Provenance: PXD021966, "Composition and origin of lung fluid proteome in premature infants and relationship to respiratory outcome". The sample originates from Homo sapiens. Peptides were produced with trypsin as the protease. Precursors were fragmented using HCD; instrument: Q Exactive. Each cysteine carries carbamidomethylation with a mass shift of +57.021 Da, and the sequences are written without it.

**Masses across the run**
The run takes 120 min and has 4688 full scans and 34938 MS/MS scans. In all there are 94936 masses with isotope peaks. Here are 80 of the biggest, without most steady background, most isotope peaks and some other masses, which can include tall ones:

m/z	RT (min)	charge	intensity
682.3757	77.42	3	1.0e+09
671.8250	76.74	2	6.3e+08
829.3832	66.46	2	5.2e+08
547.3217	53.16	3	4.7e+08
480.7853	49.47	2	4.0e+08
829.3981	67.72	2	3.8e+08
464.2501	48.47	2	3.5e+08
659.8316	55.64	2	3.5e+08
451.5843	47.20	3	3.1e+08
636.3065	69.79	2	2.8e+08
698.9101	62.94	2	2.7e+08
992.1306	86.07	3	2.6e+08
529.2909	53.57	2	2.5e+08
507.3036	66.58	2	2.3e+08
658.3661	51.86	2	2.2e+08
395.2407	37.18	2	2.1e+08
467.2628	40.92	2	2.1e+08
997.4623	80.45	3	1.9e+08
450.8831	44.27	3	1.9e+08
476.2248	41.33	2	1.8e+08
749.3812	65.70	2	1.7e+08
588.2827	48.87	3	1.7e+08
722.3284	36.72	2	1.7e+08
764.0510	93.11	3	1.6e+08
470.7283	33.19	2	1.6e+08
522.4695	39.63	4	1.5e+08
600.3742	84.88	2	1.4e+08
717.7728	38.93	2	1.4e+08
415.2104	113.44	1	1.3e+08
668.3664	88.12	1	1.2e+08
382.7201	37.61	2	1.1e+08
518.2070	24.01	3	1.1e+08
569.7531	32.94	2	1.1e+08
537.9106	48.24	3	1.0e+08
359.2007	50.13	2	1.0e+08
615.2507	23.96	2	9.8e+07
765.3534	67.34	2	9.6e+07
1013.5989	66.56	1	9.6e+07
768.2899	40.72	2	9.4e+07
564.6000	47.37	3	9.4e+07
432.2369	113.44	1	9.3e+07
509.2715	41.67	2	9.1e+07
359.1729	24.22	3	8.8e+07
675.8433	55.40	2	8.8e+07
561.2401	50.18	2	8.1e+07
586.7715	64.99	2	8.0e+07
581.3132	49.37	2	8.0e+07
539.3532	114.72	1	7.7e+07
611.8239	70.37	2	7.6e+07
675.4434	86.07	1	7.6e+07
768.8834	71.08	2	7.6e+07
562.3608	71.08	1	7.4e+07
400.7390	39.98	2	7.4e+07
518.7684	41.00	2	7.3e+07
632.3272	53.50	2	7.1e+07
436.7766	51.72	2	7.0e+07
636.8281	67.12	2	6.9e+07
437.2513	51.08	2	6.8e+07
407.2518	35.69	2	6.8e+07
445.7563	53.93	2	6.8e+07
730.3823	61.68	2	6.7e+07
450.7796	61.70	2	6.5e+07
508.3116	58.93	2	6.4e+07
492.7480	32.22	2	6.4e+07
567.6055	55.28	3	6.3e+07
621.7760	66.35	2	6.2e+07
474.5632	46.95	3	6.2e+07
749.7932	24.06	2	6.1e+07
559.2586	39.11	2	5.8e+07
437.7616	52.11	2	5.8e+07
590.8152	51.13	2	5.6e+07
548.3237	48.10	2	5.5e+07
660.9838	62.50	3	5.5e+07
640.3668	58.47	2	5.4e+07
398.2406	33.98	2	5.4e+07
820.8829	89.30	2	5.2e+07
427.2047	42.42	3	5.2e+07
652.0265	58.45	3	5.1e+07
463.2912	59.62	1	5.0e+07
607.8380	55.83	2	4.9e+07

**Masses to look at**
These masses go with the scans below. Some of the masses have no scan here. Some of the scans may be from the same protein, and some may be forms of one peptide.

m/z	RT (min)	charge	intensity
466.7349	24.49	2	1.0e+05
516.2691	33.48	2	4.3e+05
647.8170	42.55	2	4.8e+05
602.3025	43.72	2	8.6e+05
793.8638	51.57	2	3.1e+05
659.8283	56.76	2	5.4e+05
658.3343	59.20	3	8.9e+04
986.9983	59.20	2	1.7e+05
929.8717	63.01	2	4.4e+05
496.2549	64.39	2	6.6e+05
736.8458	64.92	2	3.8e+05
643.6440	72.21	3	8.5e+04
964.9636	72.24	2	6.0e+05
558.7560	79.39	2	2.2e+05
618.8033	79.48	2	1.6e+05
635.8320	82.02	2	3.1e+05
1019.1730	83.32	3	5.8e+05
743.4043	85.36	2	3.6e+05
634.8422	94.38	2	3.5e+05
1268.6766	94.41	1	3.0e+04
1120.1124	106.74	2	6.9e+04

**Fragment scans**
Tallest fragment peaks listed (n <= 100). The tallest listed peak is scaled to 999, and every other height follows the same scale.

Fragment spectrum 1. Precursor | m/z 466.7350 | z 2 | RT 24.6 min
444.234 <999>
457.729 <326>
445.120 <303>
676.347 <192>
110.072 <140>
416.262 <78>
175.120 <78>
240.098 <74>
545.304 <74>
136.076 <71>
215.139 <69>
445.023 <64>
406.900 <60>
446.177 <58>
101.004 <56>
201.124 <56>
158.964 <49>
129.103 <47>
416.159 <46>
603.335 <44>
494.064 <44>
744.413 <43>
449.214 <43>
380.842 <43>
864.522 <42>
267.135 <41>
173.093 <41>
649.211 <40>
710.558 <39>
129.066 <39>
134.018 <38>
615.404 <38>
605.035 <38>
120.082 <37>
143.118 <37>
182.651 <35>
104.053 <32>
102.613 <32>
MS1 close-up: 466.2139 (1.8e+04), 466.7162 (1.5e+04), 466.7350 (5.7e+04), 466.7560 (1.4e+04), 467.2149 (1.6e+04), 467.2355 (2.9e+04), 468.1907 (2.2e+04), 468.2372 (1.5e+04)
Labelled peaks: {"y1": 175.120, "y3": 416.262, "y4": 545.304, "y5": 676.347, "b2-NH3": 240.098, "p-H2O++": 457.729, "imm. M": 104.053}
Match: QQMEQLR
Match confidence: good
Runners-up: nothing close
Protein: Apolipoprotein A-IV (APOA4, P06727)

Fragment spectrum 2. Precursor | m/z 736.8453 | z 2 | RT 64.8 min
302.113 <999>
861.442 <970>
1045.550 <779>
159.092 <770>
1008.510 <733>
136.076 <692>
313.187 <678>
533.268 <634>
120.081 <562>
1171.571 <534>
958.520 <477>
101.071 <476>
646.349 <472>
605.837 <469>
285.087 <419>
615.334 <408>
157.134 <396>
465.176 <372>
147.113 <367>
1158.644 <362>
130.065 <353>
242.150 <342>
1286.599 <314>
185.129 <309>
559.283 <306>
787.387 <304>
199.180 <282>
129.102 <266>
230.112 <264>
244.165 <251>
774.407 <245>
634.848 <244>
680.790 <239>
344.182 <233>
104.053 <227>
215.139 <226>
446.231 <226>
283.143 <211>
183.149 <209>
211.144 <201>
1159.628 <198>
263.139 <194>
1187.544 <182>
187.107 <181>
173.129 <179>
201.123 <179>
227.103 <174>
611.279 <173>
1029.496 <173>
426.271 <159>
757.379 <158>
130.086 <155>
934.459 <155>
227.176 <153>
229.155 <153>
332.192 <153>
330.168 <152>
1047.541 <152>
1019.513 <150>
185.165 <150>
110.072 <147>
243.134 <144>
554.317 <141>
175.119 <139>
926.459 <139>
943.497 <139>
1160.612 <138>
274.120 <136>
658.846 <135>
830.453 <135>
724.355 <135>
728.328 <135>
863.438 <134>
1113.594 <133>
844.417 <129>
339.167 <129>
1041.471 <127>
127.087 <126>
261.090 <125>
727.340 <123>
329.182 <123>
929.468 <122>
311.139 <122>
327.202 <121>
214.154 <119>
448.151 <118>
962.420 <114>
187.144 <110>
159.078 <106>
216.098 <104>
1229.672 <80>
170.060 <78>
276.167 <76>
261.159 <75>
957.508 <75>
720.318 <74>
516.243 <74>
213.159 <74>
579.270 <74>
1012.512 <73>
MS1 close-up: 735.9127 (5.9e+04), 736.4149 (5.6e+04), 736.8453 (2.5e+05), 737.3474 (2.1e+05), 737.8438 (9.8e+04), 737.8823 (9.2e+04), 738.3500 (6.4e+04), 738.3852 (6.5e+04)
Labelled peaks: {"y1": 147.113, "y3": 332.192, "y4": 446.231, "y5": 533.268, "y6": 646.349, "y7": 774.407, "y8": 861.442, "y9": 1008.510, "y10": 1171.571, "y11": 1286.599, "b2": 302.113, "b3": 465.176, "y1-H2O": 129.102, "y1-NH3": 130.086, "y2-NH3": 201.123, "y5-NH3": 516.243, "y7-NH3": 757.379, "y8-NH3": 844.417, "a2": 274.120, "p-NH3++": 728.328, "SQL internal": 329.182, "imm. Q": 101.071, "imm. F": 120.081, "imm. Y": 136.076, "imm. W": 159.092}
Match: WDYFSQLSNNAK
Match confidence: firm
Runners-up: nothing close
Protein: Apolipoprotein A-IV (APOA4, P06727)

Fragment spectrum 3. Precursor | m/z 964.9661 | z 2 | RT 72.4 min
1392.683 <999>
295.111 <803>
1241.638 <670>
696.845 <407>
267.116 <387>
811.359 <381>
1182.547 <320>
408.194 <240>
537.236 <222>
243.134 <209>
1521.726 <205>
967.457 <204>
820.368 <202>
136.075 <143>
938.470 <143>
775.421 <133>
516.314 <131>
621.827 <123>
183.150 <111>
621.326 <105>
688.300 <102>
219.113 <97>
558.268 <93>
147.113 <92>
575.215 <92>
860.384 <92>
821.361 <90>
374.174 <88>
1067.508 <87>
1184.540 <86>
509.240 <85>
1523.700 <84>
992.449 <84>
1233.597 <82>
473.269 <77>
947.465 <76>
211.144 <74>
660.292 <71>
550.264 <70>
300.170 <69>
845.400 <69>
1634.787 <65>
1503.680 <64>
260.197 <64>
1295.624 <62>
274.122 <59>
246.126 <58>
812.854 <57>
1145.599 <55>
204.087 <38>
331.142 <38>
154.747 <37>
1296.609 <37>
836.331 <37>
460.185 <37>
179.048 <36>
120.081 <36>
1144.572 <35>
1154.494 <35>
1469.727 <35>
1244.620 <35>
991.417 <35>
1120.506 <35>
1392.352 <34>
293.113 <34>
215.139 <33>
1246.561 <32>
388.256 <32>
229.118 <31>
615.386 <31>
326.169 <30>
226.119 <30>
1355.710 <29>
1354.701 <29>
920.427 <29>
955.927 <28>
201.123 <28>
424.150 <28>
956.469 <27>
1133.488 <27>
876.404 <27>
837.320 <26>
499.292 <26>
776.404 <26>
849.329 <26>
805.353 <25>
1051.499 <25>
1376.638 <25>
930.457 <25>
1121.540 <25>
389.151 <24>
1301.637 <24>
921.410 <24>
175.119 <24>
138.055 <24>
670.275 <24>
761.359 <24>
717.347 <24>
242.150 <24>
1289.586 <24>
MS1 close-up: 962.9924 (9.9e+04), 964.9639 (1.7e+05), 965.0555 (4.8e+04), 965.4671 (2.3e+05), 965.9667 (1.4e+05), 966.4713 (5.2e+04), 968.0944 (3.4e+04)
Labelled peaks: {"y1": 147.113, "y2": 260.197, "y3": 388.256, "y4": 516.314, "y5": 615.386, "y6": 775.421, "y7": 938.470, "y8": 1067.508, "y9": 1182.547, "y10": 1295.624, "y11": 1392.683, "y11++": 696.845, "y12": 1521.726, "y12++": 761.359, "y13": 1634.787, "b2": 295.111, "b3": 408.194, "b4": 537.236, "b9": 1154.494, "y4-NH3": 499.292, "a2": 267.116, "a4": 509.240, "PI-CO internal": 183.150, "ID-CO internal": 201.123, "PI internal": 211.144, "IE-CO internal": 215.139, "ID internal": 229.118, "QL internal": 242.150, "IE internal": 243.134, "EY internal": 293.113, "PID internal": 326.169, "MIE internal": 374.174, "imm. Y": 136.075}
Match: YMIEPIDEYCVQQLK
Match confidence: firm
Runners-up: nothing close
Protein: Heat shock protein HSP 90-alpha (HSP90AA1, P07900)

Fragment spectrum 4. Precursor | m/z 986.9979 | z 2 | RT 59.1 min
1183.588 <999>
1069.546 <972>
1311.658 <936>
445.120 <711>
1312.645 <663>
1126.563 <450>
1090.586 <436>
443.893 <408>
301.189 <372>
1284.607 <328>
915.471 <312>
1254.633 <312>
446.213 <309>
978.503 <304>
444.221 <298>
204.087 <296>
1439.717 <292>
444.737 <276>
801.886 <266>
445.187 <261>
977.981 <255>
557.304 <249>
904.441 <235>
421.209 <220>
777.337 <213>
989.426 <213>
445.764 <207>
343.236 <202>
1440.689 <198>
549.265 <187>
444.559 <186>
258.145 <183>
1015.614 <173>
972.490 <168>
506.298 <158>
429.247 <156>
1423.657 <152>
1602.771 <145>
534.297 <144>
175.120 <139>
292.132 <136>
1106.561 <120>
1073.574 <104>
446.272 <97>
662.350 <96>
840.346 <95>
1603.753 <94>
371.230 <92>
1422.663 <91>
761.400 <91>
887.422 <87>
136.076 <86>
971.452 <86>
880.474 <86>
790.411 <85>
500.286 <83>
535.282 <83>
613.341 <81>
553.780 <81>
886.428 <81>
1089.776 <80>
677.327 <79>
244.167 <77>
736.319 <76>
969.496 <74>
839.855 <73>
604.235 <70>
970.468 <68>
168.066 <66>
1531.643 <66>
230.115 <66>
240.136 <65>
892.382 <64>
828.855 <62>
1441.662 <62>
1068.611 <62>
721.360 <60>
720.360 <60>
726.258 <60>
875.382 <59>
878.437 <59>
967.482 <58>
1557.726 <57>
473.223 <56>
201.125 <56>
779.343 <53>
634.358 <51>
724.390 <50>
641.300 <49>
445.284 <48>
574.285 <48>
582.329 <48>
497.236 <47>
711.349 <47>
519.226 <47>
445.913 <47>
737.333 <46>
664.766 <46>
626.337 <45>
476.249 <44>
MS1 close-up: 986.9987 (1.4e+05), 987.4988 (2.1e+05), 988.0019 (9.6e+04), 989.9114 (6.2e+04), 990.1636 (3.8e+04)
Labelled peaks: {"y2": 244.167, "y3": 301.189, "y4": 429.247, "y5": 500.286, "y6": 557.304, "y8": 761.400, "y10": 915.471, "y11": 972.490, "y12": 1069.546, "y12++": 535.282, "y13": 1126.563, "y14": 1183.588, "y15": 1254.633, "y16": 1311.658, "y17": 1439.717, "y17++": 720.360, "y18": 1602.771, "y18++": 801.886, "b2": 201.125, "b3": 258.145, "b4": 371.230, "b5": 534.297, "b6": 662.350, "b8": 790.411, "b10": 904.441, "y17-NH3": 1422.663, "y20-NH3++": 878.437, "b3-H2O": 240.136, "b10-H2O": 886.428, "b10-NH3": 887.422, "a4": 343.236, "a5": 506.298, "a6": 634.358, "p-H2O++": 977.981, "p-NH3++": 978.503, "YQ internal": 292.132, "SGLY internal": 421.209, "imm. Y": 136.076, "y17-NH3 13C": 1423.657}
Match: ISGLYQGAGGPGPGGFGAQGPK
Match confidence: firm
Runners-up: nothing close
Protein: Heat shock 70 kDa protein 1A (HSPA1A, P0DMV8)

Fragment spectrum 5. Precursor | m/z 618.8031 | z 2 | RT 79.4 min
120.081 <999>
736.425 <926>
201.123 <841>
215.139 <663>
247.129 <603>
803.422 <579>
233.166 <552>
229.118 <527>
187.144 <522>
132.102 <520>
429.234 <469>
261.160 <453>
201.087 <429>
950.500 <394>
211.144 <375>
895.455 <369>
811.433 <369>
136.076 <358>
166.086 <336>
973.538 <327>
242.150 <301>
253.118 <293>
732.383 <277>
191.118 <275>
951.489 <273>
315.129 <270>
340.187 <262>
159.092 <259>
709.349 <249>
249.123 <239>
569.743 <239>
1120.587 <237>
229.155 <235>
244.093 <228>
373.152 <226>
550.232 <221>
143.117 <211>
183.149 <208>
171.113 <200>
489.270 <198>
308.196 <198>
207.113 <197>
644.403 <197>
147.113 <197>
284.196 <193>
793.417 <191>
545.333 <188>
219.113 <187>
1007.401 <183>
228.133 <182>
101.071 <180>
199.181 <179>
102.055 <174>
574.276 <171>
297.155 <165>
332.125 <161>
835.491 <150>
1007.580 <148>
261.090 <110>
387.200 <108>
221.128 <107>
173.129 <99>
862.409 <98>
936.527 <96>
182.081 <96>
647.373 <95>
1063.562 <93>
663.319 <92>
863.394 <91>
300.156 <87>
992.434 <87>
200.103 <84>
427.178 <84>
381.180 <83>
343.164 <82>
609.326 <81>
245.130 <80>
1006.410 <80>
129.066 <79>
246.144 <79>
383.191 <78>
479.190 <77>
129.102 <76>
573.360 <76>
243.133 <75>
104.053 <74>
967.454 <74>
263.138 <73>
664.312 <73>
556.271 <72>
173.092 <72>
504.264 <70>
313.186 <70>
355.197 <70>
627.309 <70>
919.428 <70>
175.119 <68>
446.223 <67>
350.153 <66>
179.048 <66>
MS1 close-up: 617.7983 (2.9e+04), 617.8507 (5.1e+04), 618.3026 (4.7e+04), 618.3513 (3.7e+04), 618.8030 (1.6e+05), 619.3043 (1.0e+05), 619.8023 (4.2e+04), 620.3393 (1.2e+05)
Labelled peaks: {"y1": 132.102, "y2": 247.129, "y5": 446.223, "y6": 574.276, "b2": 219.113, "b3": 350.153, "b4": 479.190, "b5": 550.232, "b6": 663.319, "b8": 862.409, "b9": 919.428, "y2-H2O": 229.118, "y3-H2O": 300.156, "y6-H2O": 556.271, "a2": 191.118, "imm. Q": 101.071, "imm. E": 102.055, "imm. M": 104.053, "imm. F": 120.081}
Match: AFMEALQAGADI
Match confidence: firm
Runners-up: nothing close
Protein: Heat shock protein HSP 90-alpha (HSP90AA1, P07900) (or a close relative)

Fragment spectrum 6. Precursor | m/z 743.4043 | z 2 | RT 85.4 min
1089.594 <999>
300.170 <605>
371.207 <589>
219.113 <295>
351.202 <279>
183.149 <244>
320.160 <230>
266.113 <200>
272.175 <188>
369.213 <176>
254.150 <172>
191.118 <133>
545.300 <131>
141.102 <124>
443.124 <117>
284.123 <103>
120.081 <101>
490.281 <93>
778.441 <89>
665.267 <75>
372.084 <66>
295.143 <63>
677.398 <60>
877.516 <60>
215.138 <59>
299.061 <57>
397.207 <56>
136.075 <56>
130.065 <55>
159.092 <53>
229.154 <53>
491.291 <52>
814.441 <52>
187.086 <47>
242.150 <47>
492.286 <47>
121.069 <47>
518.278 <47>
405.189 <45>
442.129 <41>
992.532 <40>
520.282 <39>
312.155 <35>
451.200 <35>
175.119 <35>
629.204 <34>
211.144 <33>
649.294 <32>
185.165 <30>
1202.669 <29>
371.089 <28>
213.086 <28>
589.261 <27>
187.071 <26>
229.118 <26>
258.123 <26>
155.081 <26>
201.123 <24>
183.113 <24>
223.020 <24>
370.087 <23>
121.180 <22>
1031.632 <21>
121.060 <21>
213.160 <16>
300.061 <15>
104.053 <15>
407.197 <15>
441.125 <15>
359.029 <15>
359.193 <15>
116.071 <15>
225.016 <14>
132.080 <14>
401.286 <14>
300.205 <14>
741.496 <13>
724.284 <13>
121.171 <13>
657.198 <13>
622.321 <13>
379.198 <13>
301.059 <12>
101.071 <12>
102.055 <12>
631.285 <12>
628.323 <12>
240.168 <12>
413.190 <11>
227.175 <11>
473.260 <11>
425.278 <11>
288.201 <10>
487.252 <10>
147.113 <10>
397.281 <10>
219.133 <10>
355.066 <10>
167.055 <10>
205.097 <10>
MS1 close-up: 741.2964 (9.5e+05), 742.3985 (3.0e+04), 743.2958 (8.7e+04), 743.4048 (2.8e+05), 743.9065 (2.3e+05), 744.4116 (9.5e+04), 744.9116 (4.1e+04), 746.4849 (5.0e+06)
Labelled peaks: {"y1": 175.119, "y2": 288.201, "y3": 401.286, "y5": 677.398, "y6": 778.441, "y7": 877.516, "y8": 992.532, "y9": 1089.594, "y9++": 545.300, "y10": 1202.669, "b2": 187.071, "b3": 284.123, "b4": 397.207, "b3-H2O": 266.113, "b4-H2O": 379.198, "a1": 102.055, "a4": 369.213, "PDV internal": 312.155, "imm. F": 120.081}
Match: EGPIPDVTFELLR
Match confidence: firm
Runners-up: nothing close
Protein: Alpha-1B-glycoprotein (A1BG, P04217)

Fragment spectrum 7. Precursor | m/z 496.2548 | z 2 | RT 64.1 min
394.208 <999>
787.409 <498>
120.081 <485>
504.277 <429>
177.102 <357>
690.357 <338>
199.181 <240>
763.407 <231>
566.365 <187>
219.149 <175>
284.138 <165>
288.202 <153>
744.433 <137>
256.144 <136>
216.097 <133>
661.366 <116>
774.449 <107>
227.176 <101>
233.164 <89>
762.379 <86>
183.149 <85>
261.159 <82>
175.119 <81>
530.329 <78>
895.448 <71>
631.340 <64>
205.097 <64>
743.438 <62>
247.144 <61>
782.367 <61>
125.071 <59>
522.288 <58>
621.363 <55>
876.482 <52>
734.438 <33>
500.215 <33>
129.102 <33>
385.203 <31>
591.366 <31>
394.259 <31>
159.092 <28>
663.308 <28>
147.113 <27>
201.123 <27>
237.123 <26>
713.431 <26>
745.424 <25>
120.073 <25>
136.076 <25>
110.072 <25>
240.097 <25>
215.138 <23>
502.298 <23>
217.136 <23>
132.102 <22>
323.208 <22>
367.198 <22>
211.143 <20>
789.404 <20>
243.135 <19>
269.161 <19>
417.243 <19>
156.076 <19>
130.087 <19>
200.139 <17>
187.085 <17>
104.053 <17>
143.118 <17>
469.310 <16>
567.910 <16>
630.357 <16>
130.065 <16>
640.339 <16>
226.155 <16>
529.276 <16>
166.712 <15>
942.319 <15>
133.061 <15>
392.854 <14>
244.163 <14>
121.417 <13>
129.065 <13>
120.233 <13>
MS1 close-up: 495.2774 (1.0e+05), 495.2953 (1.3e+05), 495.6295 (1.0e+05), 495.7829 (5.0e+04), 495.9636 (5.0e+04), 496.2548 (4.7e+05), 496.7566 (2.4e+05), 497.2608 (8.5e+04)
Labelled peaks: {"y1": 175.119, "y2": 288.202, "y3": 417.243, "y4": 504.277, "y5": 690.357, "y6": 787.409, "y6++": 394.208, "b2": 205.097, "y6-H2O++": 385.203, "b2-H2O": 187.085, "b3-H2O": 284.138, "a2": 177.102, "EI-CO internal": 215.138, "EI internal": 243.135, "PWSE internal": 500.215, "imm. F": 120.081, "imm. W": 159.092}
Match: GFPWSEIR
Match confidence: firm
Runners-up: nothing close
Protein: Ezrin (EZR, P15311) (or a close relative)

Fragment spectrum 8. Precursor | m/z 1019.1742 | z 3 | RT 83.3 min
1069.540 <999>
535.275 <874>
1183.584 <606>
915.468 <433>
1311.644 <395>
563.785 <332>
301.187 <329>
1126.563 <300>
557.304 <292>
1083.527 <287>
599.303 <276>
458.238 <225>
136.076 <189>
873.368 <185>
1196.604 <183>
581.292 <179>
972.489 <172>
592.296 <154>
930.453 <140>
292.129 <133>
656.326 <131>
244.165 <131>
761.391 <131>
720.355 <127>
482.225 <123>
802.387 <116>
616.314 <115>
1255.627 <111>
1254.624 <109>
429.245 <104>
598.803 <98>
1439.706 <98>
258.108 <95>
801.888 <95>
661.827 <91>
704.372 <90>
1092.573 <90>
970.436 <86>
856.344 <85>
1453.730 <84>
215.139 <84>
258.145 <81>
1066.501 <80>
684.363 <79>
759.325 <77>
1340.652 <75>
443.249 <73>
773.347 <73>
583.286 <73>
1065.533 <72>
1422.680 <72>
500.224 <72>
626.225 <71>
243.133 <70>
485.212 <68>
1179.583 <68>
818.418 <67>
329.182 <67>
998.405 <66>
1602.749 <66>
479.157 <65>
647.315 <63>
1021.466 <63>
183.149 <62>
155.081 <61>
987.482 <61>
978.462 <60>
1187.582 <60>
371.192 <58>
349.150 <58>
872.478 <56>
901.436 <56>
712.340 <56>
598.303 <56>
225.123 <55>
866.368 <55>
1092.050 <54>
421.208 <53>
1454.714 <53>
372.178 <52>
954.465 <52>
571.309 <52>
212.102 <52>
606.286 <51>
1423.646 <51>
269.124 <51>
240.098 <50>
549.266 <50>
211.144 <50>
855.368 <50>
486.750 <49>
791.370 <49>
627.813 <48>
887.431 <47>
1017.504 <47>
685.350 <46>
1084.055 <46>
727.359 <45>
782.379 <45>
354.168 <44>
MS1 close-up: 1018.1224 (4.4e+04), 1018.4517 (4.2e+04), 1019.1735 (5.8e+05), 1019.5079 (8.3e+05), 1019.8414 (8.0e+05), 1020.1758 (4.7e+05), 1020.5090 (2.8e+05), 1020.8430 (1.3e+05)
Compared with scan 4, the neutral mass is about 1082.52 Da heavier. The peaks in common include scan 4's y13, y14, y15, y16, y17, y17++, y18 and y18++. Moved by the same mass: scan 4's b3 to 1340.652 (b12 here), b4 to 1453.730 (b13 here).
Labelled peaks: {"y2": 244.165, "y3": 301.187, "y4": 429.245, "y6": 557.304, "y7": 704.372, "y8": 761.391, "y9": 818.418, "y10": 915.468, "y10++": 458.238, "y11": 972.489, "y11++": 486.750, "y12": 1069.540, "y12++": 535.275, "y13": 1126.563, "y13++": 563.785, "y14": 1183.584, "y14++": 592.296, "y15": 1254.624, "y15++": 627.813, "y16": 1311.644, "y16++": 656.326, "y17": 1439.706, "y17++": 720.355, "y18": 1602.749, "y18++": 801.888, "y21++": 930.453, "b2": 243.133, "b3": 372.178, "b5": 599.303, "b7": 873.368, "b8": 970.436, "b10": 1196.604, "b12": 1340.652, "b13": 1453.730, "y17-NH3": 1422.680, "y30-H2O++": 1454.714, "b2-H2O": 225.123, "b3-H2O": 354.168, "b4-H2O": 482.225, "b5-H2O": 581.292, "b7-H2O": 855.368, "b7-NH3": 856.344, "b10-NH3": 1179.583, "a2": 215.139, "a5": 571.309, "GP internal": 155.081, "PI-CO internal": 183.149, "PI internal": 211.144, "NP internal": 212.102, "EQ-H2O internal": 240.098, "EQ internal": 258.108, "ISG internal": 258.145, "GGPG internal": 269.124, "YQ internal": 292.129, "YQG internal": 349.150, "LEQ internal": 371.192, "SGLY internal": 421.208, "imm. Y": 136.076, "y18++ 13C": 802.387, "y15 13C": 1255.627}
Match: ELEQVCNPIISGLYQGAGGPGPGGFGAQGPK
Match confidence: firm
Runners-up: nothing close
Protein: Heat shock 70 kDa protein 1A (HSPA1A, P0DMV8)

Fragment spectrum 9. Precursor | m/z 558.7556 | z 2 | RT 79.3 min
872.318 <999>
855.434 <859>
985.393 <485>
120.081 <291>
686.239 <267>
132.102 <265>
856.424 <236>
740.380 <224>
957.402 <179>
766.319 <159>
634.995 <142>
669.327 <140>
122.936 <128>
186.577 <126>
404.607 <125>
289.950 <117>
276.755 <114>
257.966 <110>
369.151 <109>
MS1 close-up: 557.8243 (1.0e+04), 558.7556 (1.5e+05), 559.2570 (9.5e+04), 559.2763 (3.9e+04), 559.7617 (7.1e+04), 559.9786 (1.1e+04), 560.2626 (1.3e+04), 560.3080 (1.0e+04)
Labelled peaks: {"y1": 132.102, "y5": 669.327, "y7": 855.434, "b6": 686.239, "b7": 872.318, "b8": 985.393}
Match: TCSVSEWII + a sodium ion in place of a proton (+21.982 Da) (site open)
Match confidence: good
Runners-up: nothing close
Protein: Beta-microseminoprotein (MSMB, P08118)

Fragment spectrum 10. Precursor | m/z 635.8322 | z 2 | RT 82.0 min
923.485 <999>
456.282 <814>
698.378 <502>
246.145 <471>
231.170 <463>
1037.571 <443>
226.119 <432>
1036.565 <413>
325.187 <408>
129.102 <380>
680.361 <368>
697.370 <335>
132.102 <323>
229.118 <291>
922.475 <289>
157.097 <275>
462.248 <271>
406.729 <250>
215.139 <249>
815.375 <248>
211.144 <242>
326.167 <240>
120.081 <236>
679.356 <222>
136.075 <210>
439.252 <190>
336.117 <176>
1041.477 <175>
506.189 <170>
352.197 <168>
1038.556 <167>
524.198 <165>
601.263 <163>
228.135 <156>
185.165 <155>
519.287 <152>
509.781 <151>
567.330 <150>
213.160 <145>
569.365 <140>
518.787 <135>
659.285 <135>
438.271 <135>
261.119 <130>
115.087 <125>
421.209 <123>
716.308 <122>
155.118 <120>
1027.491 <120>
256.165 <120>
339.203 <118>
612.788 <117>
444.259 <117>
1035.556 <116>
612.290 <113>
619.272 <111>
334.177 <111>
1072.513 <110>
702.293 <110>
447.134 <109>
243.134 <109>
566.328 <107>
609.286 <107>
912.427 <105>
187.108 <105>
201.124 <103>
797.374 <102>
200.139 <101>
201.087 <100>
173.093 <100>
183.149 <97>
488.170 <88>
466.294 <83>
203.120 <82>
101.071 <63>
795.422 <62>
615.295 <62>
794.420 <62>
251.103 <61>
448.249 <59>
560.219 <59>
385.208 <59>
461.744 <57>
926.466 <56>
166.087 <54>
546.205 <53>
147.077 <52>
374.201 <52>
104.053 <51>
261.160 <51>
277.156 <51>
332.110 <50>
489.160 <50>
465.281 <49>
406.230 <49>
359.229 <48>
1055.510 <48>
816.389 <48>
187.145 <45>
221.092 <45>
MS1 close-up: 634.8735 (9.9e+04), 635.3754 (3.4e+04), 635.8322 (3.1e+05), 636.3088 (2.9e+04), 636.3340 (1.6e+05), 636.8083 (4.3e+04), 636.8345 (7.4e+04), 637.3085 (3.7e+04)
Labelled peaks: {"y1": 132.102, "y2": 246.145, "y3": 359.229, "y4": 456.282, "y5": 569.365, "b2": 157.097, "b3": 256.165, "b7": 702.293, "b8": 815.375, "b9": 912.427, "y2-H2O": 228.135, "y2-NH3": 229.118, "y4-H2O": 438.271, "y4-NH3": 439.252, "y7-H2O": 795.422, "b8-H2O": 797.374, "a2": 129.102, "PLN internal": 325.187, "DSE internal": 332.110, "DSED internal": 447.134}
Match: GVVDSEDLPLNI
Match confidence: firm
Runners-up: nothing close
Protein: Heat shock protein HSP 90-alpha (HSP90AA1, P07900) (or a close relative)

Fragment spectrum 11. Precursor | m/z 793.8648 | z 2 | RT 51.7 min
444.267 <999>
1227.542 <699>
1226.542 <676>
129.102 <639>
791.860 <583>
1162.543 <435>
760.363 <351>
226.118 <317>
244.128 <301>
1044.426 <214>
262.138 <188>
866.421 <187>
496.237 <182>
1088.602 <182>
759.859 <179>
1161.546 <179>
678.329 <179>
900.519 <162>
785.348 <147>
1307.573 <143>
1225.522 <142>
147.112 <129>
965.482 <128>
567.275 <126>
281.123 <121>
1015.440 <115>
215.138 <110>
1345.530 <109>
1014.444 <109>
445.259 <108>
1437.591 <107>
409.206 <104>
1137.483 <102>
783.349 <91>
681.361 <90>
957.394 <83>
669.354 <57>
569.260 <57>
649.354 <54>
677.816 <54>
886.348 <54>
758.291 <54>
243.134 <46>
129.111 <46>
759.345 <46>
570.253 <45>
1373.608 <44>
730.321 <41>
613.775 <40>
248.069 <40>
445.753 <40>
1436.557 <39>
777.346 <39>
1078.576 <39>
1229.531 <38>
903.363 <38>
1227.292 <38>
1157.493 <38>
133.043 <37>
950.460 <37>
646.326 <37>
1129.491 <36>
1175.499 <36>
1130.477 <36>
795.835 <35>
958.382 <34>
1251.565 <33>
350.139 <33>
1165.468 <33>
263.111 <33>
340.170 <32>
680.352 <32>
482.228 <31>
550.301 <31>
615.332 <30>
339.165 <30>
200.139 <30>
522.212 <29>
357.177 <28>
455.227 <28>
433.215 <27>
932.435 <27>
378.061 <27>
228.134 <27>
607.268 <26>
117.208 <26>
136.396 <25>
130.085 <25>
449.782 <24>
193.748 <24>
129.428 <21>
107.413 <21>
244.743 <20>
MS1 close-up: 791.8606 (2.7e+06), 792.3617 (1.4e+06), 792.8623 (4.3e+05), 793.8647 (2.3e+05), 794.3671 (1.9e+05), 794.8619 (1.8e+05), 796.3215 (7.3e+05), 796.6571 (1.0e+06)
Labelled peaks: {"y1": 147.112, "y2": 262.138, "y4": 482.228, "y8": 866.421, "y9": 965.482, "y10": 1078.576, "b2": 248.069, "y1-H2O": 129.102, "y1-NH3": 130.085, "y2-H2O": 244.128, "b12-H2O": 1307.573, "p-NH3++": 785.348, "imm. C(cam)": 133.043}
Match: SCCTLVSTPVGYDK
Match confidence: tentative
Runners-up: nothing close
Protein: Beta-microseminoprotein (MSMB, P08118), if the peptide is right

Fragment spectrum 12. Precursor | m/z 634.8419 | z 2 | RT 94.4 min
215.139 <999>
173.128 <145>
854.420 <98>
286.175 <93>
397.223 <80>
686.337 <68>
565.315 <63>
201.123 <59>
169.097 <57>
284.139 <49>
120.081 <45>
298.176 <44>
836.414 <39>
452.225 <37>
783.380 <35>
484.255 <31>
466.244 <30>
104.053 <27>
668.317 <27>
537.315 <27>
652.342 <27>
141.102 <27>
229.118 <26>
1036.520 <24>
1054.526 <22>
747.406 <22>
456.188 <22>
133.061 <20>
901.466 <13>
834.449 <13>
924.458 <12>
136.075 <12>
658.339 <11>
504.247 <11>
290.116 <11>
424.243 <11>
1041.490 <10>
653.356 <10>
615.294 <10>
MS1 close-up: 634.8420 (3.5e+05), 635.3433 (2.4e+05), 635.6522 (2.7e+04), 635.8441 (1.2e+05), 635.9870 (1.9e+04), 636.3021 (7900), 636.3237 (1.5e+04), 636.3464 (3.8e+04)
Labelled peaks: {"y2": 215.139, "y3": 286.175, "y5": 504.247, "b2": 201.123, "b3": 298.176, "b6": 652.342, "b8-H2O": 834.449, "b10-H2O": 1036.520, "a2": 173.128, "PA-CO internal": 141.102, "PA internal": 169.097, "PW internal": 284.139, "SMA internal": 290.116, "PWL internal": 397.223, "PAPW internal": 452.225, "PWLS internal": 484.255, "PAPWL internal": 565.315, "PWLSM internal": 615.294, "imm. M": 104.053}
Match: SLPAPWLSMAPV
Match confidence: firm
Runners-up: nothing close
Protein: Alpha-1B-glycoprotein (A1BG, P04217)

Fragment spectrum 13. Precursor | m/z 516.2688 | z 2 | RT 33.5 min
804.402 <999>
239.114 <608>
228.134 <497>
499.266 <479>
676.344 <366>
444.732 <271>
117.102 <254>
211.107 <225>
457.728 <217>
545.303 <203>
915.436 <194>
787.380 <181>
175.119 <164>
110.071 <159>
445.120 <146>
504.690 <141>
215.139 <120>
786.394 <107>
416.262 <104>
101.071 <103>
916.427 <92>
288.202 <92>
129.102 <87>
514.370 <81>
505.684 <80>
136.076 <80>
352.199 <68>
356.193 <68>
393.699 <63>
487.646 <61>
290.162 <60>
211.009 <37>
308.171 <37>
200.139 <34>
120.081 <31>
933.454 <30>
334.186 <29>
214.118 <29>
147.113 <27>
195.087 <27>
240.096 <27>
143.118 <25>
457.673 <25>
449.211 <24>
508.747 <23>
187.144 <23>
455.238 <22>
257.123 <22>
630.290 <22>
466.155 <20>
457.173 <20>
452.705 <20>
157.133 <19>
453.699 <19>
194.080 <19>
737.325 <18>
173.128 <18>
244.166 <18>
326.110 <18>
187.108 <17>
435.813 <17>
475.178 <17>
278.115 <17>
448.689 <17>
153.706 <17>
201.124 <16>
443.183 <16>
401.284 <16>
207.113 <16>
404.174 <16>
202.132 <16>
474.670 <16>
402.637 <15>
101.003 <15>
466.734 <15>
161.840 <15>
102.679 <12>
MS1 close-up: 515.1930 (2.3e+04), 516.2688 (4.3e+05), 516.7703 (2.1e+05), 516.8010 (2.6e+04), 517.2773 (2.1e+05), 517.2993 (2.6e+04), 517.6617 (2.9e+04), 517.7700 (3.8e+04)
Relative to scan 1, the neutral mass is about 99.07 Da heavier. Shared peaks include that scan's y1, y3, y4 and y5.
Labelled peaks: {"y1": 175.119, "y2": 288.202, "y3": 416.262, "y4": 545.303, "y5": 676.344, "y6": 804.402, "y7++": 466.734, "b2": 228.134, "b3": 356.193, "y6-H2O": 786.394, "y6-NH3": 787.380, "y6-H2O++": 393.699, "y7-NH3": 915.436, "y7-H2O++": 457.728, "b2-NH3": 211.107, "a2": 200.139, "QQ internal": 257.123, "imm. Q": 101.071}
Match: VQQMEQLR
Match confidence: firm
Runners-up: nothing close
Protein: Apolipoprotein A-IV (APOA4, P06727)

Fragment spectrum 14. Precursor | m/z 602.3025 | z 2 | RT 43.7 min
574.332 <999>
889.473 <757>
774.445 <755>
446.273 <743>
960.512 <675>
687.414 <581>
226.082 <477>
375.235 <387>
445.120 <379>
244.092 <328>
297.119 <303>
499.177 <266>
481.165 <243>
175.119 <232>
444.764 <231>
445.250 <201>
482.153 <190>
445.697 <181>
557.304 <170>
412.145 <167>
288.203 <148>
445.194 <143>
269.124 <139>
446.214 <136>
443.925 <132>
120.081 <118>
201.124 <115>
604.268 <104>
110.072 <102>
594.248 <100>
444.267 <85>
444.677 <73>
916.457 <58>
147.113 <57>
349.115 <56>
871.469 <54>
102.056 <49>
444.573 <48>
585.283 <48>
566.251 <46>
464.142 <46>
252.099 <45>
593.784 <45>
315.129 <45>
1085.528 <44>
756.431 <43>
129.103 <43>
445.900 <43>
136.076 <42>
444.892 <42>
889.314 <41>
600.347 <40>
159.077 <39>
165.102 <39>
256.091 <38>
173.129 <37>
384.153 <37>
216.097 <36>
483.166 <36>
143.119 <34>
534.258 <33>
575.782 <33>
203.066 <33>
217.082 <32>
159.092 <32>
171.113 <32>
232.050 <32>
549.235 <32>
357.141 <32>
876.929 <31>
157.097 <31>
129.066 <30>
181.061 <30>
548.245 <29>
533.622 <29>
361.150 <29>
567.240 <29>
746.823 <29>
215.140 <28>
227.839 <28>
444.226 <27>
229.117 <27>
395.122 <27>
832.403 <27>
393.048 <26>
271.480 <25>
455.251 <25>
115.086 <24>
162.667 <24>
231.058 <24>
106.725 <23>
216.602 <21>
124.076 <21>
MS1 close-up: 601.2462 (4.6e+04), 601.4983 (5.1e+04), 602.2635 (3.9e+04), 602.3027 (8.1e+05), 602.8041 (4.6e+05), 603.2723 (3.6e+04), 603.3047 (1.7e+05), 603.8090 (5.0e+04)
Labelled peaks: {"y1": 175.119, "y2": 288.203, "y3": 375.235, "y4": 446.273, "y5": 574.332, "y6": 687.414, "y7": 774.445, "y8": 889.473, "y9": 960.512, "b2": 244.092, "b3": 315.129, "y5-NH3": 557.304, "y7-H2O": 756.431, "y8-H2O": 871.469, "b2-H2O": 226.082, "b3-H2O": 297.119, "b4-H2O": 412.145, "b5-H2O": 499.177, "a1": 102.056, "a2": 216.097, "p-NH3++": 593.784, "AS internal": 159.077, "SL-CO internal": 173.129, "SL internal": 201.124, "DS internal": 203.066}
Match: ENADSLQASLR
Match confidence: firm
Runners-up: nothing close
Protein: Apolipoprotein A-IV (APOA4, P06727)

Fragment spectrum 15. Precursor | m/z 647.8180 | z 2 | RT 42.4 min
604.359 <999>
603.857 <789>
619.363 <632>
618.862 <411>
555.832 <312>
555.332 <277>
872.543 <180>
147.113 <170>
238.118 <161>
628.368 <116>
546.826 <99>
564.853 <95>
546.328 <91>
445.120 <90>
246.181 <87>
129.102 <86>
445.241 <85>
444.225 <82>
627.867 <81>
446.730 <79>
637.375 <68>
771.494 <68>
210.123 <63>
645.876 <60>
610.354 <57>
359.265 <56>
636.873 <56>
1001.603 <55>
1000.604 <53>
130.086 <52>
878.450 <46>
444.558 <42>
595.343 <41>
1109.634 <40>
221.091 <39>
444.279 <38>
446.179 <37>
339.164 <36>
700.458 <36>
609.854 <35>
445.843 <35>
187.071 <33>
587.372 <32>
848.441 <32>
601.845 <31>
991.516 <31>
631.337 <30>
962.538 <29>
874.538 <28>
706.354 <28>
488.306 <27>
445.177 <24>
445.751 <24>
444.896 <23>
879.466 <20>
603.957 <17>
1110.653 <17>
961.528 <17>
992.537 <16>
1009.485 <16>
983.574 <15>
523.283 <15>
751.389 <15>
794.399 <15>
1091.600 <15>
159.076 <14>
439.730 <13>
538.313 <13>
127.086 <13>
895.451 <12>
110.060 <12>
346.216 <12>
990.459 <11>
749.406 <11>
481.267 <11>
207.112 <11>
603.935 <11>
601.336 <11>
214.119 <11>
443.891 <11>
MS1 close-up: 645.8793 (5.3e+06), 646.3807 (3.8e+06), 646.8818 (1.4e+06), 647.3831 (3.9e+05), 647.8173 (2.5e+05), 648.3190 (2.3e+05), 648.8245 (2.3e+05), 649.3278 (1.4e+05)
Labelled peaks: {"y1": 147.113, "y6": 631.337, "y7": 794.399, "y8": 895.451, "y9": 1009.485, "b2": 187.071, "y1-H2O": 129.102, "y1-NH3": 130.086, "a2": 159.076}
Match: GEVNTYAGDLQK
Match confidence: fair
Runners-up: nothing close
Protein: Apolipoprotein A-IV (APOA4, P06727), if the peptide is right

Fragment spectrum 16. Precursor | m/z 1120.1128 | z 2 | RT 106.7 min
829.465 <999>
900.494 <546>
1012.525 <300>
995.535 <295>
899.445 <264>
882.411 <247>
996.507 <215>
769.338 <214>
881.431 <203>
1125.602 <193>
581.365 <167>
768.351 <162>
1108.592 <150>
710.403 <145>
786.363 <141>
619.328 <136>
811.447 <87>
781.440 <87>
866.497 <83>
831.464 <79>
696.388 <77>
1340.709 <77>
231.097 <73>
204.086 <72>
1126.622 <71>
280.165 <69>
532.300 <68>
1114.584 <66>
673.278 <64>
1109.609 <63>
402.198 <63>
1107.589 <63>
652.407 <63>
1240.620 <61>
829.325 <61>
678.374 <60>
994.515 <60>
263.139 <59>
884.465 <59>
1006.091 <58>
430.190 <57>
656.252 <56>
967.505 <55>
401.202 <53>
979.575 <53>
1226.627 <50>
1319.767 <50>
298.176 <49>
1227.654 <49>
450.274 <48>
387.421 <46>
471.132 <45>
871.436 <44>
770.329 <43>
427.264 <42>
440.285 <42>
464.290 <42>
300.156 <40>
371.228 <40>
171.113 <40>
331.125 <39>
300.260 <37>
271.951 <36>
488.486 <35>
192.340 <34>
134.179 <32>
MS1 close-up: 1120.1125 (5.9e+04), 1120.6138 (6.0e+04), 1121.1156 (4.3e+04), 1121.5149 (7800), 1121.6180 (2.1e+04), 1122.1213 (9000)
Labelled peaks: {"y5": 532.300, "y6": 619.328, "y8": 829.465, "y9": 900.494, "y11": 1114.584, "b3": 331.125, "b4": 430.190, "b6": 673.278, "b7": 786.363, "b8": 899.445, "b9": 1012.525, "b10": 1125.602, "b11": 1240.620, "y2-H2O": 231.097, "y4-H2O": 401.202, "y8-H2O": 811.447, "b6-NH3": 656.252, "b7-H2O": 768.351, "b7-NH3": 769.338, "b8-H2O": 881.431, "b8-NH3": 882.411, "b9-H2O": 994.515, "b10-H2O": 1107.589, "b10-NH3": 1108.592, "a4": 402.198, "VA internal": 171.113, "PLS-H2O internal": 280.165, "PLS internal": 298.176, "GLE internal": 300.156, "LSLG internal": 371.228, "PLSLGL internal": 581.365}
Match: SENVQDLLLLDVAPLSLGLET
Match confidence: firm
Runners-up: nothing close
Protein: Heat shock 70 kDa protein 1A (HSPA1A, P0DMV8)

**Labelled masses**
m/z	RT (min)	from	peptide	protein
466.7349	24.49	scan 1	QQMEQLR	APOA4
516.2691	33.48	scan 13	VQQMEQLR	APOA4
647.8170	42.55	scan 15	GEVNTYAGDLQK (uncertain)	APOA4, if the peptide is right
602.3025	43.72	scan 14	ENADSLQASLR	APOA4
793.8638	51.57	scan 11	SCCTLVSTPVGYDK (uncertain)	MSMB, if the peptide is right
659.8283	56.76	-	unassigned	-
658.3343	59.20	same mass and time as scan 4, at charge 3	ISGLYQGAGGPGPGGFGAQGPK	HSPA1A
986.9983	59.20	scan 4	ISGLYQGAGGPGPGGFGAQGPK	HSPA1A
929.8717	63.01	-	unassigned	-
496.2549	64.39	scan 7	GFPWSEIR	EZR (or a close relative)
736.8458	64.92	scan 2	WDYFSQLSNNAK	APOA4
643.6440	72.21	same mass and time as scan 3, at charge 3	YMIEPIDEYCVQQLK	HSP90AA1
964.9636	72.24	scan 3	YMIEPIDEYCVQQLK	HSP90AA1
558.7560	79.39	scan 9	TCSVSEWII + a sodium ion in place of a proton (+21.982 Da) (site open)	MSMB
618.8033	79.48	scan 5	AFMEALQAGADI	HSP90AA1 (or a close relative)
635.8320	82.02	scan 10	GVVDSEDLPLNI	HSP90AA1 (or a close relative)
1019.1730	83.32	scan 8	ELEQVCNPIISGLYQGAGGPGPGGFGAQGPK	HSPA1A
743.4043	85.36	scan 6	EGPIPDVTFELLR	A1BG
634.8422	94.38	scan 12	SLPAPWLSMAPV	A1BG
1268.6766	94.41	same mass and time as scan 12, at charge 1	SLPAPWLSMAPV	A1BG
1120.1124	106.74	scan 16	SENVQDLLLLDVAPLSLGLET	HSPA1A

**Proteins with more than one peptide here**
- Scans 1, 2, 13 and 14: 4 peptides of Apolipoprotein A-IV (APOA4, P06727). These scans cover residues 32-43, 170-180 and 319-326 of its 396 residues. Scan 15 may belong here too.
- Scans 3, 5 and 10: 3 peptides of Heat shock protein HSP 90-alpha (HSP90AA1, P07900). These scans cover residues 117-128, 387-398 and 520-534 of its 732 residues. 2 of the peptides could also come from a close relative.
- Scans 4, 8 and 16: 3 peptides of Heat shock 70 kDa protein 1A (HSPA1A, P0DMV8). These scans cover residues 385-405 and 598-628 of its 641 residues.
- Scans 6 and 12: 2 peptides of Alpha-1B-glycoprotein (A1BG, P04217). These scans cover residues 115-126 and 424-436 of its 495 residues.